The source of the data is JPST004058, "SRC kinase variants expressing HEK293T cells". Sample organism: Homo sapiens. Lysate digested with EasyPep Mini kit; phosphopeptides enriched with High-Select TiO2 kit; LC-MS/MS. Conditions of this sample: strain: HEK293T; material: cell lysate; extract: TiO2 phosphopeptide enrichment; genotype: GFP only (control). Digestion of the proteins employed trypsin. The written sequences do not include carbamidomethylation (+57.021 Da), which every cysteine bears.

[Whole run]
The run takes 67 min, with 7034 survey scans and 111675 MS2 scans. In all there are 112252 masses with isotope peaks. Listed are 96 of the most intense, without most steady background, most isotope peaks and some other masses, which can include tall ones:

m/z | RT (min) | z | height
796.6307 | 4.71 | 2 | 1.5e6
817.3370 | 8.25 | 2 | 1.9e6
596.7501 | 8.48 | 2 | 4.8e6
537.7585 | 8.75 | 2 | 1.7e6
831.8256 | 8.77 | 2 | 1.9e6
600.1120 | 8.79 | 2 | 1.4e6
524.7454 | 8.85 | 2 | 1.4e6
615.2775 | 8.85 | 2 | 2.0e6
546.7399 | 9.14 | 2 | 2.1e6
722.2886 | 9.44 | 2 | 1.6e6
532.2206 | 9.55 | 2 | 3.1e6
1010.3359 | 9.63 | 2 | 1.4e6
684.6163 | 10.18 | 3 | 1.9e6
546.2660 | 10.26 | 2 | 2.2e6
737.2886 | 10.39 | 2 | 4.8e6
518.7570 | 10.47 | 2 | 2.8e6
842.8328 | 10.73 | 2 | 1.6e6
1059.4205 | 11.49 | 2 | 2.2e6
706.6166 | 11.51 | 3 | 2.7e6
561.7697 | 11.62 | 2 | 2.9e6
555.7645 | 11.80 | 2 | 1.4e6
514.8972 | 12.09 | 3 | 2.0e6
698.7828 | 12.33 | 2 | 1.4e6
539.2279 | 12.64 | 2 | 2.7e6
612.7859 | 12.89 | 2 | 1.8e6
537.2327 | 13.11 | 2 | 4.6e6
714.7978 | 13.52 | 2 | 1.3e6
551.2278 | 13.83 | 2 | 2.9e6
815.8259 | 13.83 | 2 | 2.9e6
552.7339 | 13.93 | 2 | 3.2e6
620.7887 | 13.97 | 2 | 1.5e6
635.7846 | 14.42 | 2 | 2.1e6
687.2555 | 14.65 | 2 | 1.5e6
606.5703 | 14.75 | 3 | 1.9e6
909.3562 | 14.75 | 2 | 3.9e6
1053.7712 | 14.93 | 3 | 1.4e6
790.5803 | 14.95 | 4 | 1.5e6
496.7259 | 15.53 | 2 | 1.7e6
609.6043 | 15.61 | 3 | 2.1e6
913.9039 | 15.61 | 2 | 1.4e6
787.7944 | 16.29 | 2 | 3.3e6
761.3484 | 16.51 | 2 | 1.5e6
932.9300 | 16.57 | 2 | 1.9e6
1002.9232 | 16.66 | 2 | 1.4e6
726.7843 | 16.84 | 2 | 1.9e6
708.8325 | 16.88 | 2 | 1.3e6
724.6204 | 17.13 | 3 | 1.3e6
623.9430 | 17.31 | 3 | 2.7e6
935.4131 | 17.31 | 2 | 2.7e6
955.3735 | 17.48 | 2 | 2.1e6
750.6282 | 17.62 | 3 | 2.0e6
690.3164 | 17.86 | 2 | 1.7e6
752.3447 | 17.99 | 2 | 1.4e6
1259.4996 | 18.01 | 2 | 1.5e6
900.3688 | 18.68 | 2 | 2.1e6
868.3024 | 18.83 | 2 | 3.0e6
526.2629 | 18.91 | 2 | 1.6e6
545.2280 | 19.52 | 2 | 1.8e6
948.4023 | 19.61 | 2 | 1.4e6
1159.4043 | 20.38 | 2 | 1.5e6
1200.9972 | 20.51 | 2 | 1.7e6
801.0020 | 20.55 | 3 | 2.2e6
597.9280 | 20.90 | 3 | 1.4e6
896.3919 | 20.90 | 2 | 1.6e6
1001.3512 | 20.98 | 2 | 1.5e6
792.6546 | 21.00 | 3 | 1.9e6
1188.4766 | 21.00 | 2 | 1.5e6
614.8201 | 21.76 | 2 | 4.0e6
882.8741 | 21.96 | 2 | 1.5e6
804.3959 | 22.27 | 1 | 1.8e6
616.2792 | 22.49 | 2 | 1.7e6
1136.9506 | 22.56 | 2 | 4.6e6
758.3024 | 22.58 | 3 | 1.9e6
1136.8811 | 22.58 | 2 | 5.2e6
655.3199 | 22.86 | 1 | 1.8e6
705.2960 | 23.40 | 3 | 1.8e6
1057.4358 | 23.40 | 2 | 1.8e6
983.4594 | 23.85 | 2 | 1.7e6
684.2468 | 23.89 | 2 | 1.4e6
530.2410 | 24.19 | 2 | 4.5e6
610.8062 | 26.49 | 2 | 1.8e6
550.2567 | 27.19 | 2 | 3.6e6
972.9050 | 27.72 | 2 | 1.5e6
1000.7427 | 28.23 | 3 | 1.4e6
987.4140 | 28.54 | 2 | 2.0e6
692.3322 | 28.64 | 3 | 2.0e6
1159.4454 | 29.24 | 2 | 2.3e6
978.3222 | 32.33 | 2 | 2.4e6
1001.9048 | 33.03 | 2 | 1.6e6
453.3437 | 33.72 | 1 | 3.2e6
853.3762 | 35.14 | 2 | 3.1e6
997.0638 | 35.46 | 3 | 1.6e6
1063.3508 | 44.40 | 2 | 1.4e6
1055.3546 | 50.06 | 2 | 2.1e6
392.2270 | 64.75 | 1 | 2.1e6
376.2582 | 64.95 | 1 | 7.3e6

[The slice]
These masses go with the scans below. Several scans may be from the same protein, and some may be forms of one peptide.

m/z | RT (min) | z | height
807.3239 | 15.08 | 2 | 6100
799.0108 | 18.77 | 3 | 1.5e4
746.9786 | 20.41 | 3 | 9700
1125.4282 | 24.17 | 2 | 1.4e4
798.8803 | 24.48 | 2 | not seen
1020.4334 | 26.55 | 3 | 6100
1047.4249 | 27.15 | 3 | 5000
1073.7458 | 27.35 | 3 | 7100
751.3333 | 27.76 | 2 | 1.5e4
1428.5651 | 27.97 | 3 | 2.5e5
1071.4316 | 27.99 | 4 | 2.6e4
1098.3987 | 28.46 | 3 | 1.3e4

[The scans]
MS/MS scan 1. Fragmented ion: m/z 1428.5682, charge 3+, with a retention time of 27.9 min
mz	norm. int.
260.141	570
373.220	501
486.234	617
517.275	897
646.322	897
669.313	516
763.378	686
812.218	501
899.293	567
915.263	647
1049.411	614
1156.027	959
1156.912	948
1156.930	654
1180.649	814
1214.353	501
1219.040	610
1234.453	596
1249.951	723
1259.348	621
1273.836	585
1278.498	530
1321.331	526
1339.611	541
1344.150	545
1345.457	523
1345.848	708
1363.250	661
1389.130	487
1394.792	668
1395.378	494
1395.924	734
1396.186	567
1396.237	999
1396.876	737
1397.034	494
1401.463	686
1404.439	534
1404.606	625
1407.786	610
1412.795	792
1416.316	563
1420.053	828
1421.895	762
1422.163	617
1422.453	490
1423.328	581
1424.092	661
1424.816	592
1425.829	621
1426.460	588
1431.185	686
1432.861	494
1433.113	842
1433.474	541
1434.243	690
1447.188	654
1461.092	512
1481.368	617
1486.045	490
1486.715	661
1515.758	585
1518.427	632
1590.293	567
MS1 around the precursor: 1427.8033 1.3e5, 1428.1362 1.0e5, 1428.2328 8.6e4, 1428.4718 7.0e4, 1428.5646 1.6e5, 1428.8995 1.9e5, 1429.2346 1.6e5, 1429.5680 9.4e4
Suggested sequence: unassigned

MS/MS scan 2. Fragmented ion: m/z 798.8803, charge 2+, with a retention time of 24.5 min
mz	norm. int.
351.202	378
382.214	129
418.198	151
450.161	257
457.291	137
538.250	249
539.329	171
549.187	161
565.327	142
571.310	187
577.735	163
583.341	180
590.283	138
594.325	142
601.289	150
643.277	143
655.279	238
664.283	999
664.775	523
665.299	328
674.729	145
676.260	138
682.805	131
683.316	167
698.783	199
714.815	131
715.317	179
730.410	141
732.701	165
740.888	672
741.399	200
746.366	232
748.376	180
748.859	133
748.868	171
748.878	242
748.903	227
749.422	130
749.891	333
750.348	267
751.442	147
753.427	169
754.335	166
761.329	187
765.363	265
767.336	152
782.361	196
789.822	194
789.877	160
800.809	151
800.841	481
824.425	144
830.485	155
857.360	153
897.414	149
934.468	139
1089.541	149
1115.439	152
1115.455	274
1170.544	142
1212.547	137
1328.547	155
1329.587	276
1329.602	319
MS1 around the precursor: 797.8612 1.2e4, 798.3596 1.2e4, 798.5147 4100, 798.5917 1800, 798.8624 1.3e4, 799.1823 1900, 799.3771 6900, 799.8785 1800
Suggested sequence: PAVTLTST(+79.97)PTQGESK - very low, 35%; else PAVTLTS(+79.97)TPTQGESK - very low, 10%
Marked peaks, taking the likeliest candidate: 351.20 [b4-H2O], 565.33 [b6-H2O], 583.34 [b6], 665.30 [y12(2+)], 746.37 [y7], 749.89 [p-H3PO4(2+)], 750.35 [y14(2+)], 789.88 [p-H2O(2+)], 1115.46 [y10], 1329.59 [y12]

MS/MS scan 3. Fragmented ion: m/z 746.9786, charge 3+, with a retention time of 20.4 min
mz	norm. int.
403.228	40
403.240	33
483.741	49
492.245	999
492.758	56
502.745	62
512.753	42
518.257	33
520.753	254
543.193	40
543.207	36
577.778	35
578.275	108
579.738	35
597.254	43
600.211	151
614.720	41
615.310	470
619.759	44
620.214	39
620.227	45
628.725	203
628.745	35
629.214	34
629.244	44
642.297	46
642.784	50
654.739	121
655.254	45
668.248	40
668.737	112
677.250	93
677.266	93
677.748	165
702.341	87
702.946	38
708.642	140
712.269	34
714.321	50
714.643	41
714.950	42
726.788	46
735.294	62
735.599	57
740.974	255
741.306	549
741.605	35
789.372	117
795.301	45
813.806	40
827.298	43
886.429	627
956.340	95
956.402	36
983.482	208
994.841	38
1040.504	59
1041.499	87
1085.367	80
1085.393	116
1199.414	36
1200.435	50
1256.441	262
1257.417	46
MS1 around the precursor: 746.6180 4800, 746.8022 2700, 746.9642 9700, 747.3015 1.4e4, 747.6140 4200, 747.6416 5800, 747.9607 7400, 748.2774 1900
Suggested sequence: TEARS(+79.97)SDEENGPPSSPDLDR - low, 40%; else T(+79.97)EARSSDEENGPPSSPDLDR - very low, 30%; else TEARSS(+79.97)DEENGPPSSPDLDR - very low, 30%
Marked peaks, taking the likeliest candidate: 403.23 [y3], 492.25 [y9(2+)], 518.26 [y4], 520.75 [y10(2+)], 543.19 [b9(2+)], 577.78 [y11(2+)], 579.74 [b11-H3PO4(2+)], 600.21 [b10(2+)], 615.31 [y5], 620.21 [b11-NH3(2+)], 628.73 [b11(2+)], 642.30 [y12(2+)], 668.25 [b12-H2O(2+)], 668.74 [b12-NH3(2+)], 677.25 [b12(2+)], 702.34 [y6], 712.27 [b6], 714.32 [p-H3PO4(3+)], 740.97 [p-H2O(3+)], 741.31 [p-NH3(3+)], 789.37 [y7], 827.30 [b7], 886.43 [y8], 956.34 [b8], 983.48 [y9], 1040.50 [y10], 1085.37 [b9], 1199.41 [b10], 1256.44 [b11]

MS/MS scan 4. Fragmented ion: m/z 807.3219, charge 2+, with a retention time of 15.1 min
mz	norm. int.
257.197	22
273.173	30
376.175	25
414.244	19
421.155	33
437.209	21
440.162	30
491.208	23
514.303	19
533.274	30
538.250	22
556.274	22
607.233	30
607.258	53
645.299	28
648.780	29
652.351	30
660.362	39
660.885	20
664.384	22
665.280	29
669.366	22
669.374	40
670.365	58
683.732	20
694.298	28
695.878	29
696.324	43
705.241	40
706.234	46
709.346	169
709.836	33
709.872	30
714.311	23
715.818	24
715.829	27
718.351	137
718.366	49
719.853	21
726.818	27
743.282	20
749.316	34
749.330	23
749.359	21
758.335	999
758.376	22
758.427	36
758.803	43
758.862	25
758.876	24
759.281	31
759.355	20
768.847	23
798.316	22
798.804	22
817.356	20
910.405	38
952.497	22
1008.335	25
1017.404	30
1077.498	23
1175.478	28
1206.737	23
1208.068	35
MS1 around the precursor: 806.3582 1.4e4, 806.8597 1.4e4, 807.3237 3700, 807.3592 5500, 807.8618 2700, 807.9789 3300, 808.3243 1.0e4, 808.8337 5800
Suggested sequence: KKEQS(+79.97)EVS(+79.97)VS(+79.97)PR - very low, 35%
Marked peaks: 257.20 [b2], 421.16 [y3-H2O], 514.30 [b4], 538.25 [y4], 607.26 [y5-H3PO4], 694.30 [y11-H3PO4(2+)], 705.24 [y5], 743.28 [y11(2+)], 758.34 [p-H3PO4(2+)], 798.32 [p-H2O(2+)], 798.80 [p-NH3(2+)], 1077.50 [b9-H3PO4], 1175.48 [b9]

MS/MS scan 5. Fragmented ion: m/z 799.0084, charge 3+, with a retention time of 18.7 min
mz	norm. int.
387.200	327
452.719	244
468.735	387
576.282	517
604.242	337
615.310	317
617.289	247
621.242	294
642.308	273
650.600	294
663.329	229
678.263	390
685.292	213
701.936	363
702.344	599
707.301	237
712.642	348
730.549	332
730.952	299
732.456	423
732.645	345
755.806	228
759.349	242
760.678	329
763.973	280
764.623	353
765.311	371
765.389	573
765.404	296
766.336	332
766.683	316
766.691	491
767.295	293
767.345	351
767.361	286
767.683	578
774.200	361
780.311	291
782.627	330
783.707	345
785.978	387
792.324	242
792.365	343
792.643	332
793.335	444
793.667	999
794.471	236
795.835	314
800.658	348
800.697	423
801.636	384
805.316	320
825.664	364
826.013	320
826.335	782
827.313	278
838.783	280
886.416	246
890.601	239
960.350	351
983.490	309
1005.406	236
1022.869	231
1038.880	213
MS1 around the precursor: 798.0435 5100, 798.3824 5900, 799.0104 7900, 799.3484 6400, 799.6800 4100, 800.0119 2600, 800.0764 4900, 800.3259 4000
Suggested sequence: RTEARSS(+79.97)DEENGPPSSPDLDR - low, 50%; else RTEARS(+79.97)SDEENGPPSSPDLDR - very low, 25%; else RT(+79.97)EARSSDEENGPPSSPDLDR - very low, 10%
Marked peaks, taking the likeliest candidate: 387.20 [b3], 615.31 [y5], 621.24 [b10(2+)], 642.31 [y12(2+)], 678.26 [b11(2+)], 702.34 [y6], 755.81 [y14-NH3(2+)], 766.34 [p-H3PO4(3+)], 793.34 [p-NH3(3+)], 793.67 [p-NH3(3+) isotope], 886.42 [y8], 983.49 [y9]

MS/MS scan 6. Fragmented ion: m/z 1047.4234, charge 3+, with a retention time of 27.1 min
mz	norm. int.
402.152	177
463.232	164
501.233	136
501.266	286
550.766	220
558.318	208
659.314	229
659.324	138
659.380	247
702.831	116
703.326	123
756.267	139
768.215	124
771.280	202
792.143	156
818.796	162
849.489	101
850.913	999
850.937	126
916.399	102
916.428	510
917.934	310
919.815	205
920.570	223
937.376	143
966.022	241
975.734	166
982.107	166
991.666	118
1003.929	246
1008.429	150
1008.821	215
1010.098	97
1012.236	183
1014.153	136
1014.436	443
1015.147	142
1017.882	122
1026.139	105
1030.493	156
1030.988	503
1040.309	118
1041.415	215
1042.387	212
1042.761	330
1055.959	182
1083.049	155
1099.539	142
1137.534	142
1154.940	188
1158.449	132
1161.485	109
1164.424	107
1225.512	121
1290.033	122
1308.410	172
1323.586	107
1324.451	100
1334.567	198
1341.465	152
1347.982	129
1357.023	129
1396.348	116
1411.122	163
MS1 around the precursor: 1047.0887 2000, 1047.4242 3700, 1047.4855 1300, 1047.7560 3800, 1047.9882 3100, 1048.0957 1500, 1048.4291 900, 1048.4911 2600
Suggested sequence: NTS(+79.97)S(+79.97)DNSDVEVMPAQSPREDEESSIQK as its M+1 isotope - very low, 15%; else NTSS(+79.97)DNS(+79.97)DVEVMPAQSPREDEESSIQK as its M+1 isotope - very low, 15%; else NTS(+79.97)SDNS(+79.97)DVEVMPAQSPREDEESSIQK as its M+1 isotope - very low, 10%; else NT(+79.97)SS(+79.97)DNSDVEVMPAQSPREDEESSIQK as its M+1 isotope - very low, 10%
Marked peaks, taking the likeliest candidate: 659.31 [y11(2+)], 702.83 [y12(2+)], 768.22 [b7-H3PO4], 850.91 [y15(2+)], 916.43 [y16(2+)], 1014.44 [p-H3PO4(3+)], 1030.49 [y18(2+)], 1030.99 [y18(2+) isotope], 1041.42 [p-NH3(3+)], 1137.53 [y20(2+)], 1308.41 [b11], 1324.45 [b23-NH3(2+)], 1341.47 [b12-H3PO4]

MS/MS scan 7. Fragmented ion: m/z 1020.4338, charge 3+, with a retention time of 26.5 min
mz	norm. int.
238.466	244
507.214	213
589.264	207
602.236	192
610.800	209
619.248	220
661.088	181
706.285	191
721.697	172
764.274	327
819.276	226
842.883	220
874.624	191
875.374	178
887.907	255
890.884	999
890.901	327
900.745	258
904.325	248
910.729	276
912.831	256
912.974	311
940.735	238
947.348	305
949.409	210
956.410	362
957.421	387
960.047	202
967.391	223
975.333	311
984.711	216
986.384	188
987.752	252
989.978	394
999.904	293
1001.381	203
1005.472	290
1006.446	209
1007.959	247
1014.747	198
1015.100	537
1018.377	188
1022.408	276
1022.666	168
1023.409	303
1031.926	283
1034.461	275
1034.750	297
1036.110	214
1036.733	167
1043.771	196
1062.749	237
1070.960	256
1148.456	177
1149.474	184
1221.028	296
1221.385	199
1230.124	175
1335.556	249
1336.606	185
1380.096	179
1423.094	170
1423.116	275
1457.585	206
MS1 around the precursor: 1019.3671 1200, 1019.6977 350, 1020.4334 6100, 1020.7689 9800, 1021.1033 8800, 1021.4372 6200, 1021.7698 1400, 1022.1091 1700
Suggested sequence: NTSSDNSDVEVMPAQSPREDEESS(+79.97)IQK - very low, 30%; else NTSSDNSDVEVMPAQSPREDEES(+79.97)SIQK - very low, 15%; else NTSSDNSDVEVMPAQS(+79.97)PREDEESSIQK - very low, 10%
Marked peaks, taking the likeliest candidate: 890.88 [y15(2+)], 949.41 [b18-H2O(2+)], 956.41 [y16(2+)], 987.75 [p-H3PO4(3+)], 1014.75 [p-NH3(3+)], 1148.46 [b11], 1221.03 [y21(2+)], 1335.56 [y23(2+)]

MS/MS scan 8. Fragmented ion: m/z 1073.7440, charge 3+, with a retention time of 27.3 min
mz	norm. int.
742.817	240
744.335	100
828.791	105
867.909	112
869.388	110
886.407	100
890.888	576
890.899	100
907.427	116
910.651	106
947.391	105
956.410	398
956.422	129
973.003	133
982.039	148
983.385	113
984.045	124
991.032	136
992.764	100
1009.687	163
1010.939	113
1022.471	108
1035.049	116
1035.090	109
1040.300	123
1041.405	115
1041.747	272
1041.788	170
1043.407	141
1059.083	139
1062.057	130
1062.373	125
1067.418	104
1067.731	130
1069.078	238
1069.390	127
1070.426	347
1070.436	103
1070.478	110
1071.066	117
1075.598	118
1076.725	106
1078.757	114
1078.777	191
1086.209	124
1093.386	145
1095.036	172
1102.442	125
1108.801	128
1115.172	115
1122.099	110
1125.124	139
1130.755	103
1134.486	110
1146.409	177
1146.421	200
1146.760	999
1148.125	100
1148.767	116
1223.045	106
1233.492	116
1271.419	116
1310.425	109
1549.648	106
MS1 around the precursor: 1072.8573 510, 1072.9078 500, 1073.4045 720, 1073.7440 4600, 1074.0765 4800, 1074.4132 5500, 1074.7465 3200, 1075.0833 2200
Suggested sequence: no reliable match

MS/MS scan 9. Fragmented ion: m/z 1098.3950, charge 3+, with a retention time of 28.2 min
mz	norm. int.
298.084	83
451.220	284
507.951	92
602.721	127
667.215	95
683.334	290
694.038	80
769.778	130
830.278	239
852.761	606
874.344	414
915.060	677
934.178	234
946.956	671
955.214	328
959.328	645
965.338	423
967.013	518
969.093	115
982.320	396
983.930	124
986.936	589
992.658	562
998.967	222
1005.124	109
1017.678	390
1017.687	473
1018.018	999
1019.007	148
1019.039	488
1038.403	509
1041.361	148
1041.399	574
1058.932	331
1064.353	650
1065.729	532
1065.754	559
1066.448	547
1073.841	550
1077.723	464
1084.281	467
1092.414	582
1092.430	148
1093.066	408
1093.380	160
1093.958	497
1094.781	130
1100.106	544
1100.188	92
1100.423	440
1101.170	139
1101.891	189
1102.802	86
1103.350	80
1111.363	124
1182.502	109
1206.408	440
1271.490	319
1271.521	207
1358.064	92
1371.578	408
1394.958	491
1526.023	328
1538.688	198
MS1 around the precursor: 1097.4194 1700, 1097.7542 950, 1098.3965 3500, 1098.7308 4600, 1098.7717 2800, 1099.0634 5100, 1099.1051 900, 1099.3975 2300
Suggested sequence: EIPEDVDM(+15.99)EEEKESEDS(+79.97)DEENDFT(+79.97)EK - very low, 25%; else EIPEDVDM(+15.99)EEEKES(+79.97)EDSDEENDFT(+79.97)EK - very low, 20%; else EIPEDVDM(+15.99)EEEKES(+79.97)EDS(+79.97)DEENDFTEK - very low, 10%
Marked peaks, taking the likeliest candidate: 451.22 [b4-H2O], 852.76 [y13(2+)], 1017.68 [y24(3+)], 1018.02 [y24(3+) isotope], 1065.73 [p-H3PO4(3+)], 1093.38 [b18-NH3(2+)], 1101.89 [b18(2+)], 1206.41 [y9], 1526.02 [y24(2+)]

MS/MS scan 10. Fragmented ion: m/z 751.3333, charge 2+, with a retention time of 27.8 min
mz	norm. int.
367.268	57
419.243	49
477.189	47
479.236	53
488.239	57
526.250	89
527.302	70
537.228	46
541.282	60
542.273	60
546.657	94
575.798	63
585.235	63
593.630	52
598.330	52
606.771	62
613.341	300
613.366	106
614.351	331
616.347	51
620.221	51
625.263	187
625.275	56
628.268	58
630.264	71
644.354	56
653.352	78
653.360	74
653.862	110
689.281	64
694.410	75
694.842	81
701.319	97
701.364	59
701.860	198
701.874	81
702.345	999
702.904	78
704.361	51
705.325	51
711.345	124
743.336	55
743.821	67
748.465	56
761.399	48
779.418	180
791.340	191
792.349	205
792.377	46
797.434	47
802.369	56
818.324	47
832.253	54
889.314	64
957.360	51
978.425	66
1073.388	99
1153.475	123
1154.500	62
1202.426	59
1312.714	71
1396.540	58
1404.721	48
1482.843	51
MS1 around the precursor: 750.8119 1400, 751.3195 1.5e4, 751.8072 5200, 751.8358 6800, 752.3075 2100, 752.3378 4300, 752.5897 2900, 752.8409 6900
Suggested sequence: SLS(+79.97)RTPS(+79.97)PPPFR - low, 40%; else SLSRT(+79.97)PS(+79.97)PPPFR - very low, 25%; else S(+79.97)LSRTPS(+79.97)PPPFR - very low, 20%
Marked peaks, taking the likeliest candidate: 419.24 [y3], 527.30 [b5-H3PO4], 613.34 [y5], 625.28 [b5], 702.35 [p-H3PO4(2+)], 779.42 [y7-H3PO4], 791.34 [b7-H3PO4], 889.31 [b7], 978.43 [y8]

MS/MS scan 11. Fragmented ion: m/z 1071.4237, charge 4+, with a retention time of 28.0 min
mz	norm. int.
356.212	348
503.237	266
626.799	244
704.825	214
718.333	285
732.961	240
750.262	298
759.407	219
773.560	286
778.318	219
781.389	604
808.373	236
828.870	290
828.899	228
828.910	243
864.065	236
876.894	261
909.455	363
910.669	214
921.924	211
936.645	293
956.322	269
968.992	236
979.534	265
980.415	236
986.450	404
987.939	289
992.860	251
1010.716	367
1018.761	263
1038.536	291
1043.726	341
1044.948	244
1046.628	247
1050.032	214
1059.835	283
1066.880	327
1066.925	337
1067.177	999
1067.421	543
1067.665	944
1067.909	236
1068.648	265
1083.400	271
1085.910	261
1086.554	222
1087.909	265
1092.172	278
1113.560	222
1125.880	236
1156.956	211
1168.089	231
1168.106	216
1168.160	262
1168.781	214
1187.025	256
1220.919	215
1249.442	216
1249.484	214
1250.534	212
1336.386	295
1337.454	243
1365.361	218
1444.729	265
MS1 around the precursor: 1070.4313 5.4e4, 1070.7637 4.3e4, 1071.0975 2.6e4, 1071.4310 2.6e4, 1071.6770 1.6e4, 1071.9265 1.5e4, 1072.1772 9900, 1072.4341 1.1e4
Suggested sequence: FTGYQAIQQQSSSETEGEGGNTADAS(+79.97)S(+79.97)EEEGDRVEEDGK - very low, 25%; else FTGYQAIQQQSSSETEGEGGNT(+79.97)ADASS(+79.97)EEEGDRVEEDGK - very low, 5%
Marked peaks, taking the likeliest candidate: 781.39 [b7], 909.46 [b8], 956.32 [y16(2+)], 986.45 [y9-H2O], 1066.93 [p-H2O(4+)], 1067.18 [p-NH3(4+)], 1067.42 [p-NH3(4+) isotope], 1067.67 [p-NH3(4+) 2nd isotope], 1067.91 [p-NH3(4+) 3rd isotope], 1168.11 [y32(3+)], 1220.92 [y22(2+)], 1249.44 [y23(2+)]

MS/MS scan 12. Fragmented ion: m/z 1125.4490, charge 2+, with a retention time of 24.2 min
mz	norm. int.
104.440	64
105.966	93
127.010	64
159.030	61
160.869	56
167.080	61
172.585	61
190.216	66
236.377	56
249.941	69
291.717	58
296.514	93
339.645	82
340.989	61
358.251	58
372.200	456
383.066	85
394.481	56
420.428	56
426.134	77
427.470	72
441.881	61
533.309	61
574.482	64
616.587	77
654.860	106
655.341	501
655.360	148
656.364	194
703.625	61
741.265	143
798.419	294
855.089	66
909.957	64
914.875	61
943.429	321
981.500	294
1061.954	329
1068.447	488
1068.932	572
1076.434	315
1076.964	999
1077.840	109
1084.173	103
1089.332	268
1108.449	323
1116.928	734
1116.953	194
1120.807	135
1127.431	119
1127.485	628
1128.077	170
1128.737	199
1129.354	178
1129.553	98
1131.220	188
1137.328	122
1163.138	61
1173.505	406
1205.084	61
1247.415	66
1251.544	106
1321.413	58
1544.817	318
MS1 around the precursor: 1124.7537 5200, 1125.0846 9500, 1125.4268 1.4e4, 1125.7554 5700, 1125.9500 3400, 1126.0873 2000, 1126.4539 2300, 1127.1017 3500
Suggested sequence: RNTSS(+79.97)DNS(+79.97)DVEVMPAQSPR - very low, 25%; else RNTS(+79.97)SDNS(+79.97)DVEVMPAQSPR - very low, 25%
Marked peaks, taking the likeliest candidate: 372.20 [b3], 655.36 [y6], 741.27 [b6], 1116.93 [p-NH3(2+)], 1137.33 [b9]

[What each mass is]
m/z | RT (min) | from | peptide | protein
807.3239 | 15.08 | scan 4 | KKEQS(+79.97)EVS(+79.97)VS(+79.97)PR (only a guess) | RSRC2, if the peptide is right
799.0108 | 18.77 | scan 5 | RTEARSS(+79.97)DEENGPPSSPDLDR (site uncertain) | AKT1S1
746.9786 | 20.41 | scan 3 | TEARS(+79.97)SDEENGPPSSPDLDR (site uncertain) | AKT1S1
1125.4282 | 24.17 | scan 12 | RNTSS(+79.97)DNS(+79.97)DVEVMPAQSPR (only a guess) | CHD8, if the peptide is right
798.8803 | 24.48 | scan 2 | PAVTLTST(+79.97)PTQGESK (only a guess) | CHD8, if the peptide is right
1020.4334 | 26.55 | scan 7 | NTSSDNSDVEVMPAQSPREDEESS(+79.97)IQK (only a guess) | CHD8, if the peptide is right
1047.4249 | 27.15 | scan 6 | NTS(+79.97)S(+79.97)DNSDVEVMPAQSPREDEESSIQK as its M+1 isotope (only a guess) | CHD8, if the peptide is right
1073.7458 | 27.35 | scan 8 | unassigned | -
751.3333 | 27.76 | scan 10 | SLS(+79.97)RTPS(+79.97)PPPFR (site uncertain) | RSRC2
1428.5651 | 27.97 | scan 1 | unassigned | -
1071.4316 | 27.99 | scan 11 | FTGYQAIQQQSSSETEGEGGNTADAS(+79.97)S(+79.97)EEEGDRVEEDGK (only a guess) | HDGFL3, if the peptide is right
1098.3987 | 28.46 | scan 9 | EIPEDVDM(+15.99)EEEKESEDS(+79.97)DEENDFT(+79.97)EK (only a guess) | WDR75, if the peptide is right

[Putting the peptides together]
- Scans 3 and 5: 2 peptides of Proline-rich AKT1 substrate 1 (AKT1S1, Q96B36). These scans cover residues 197-217 of its 256 residues.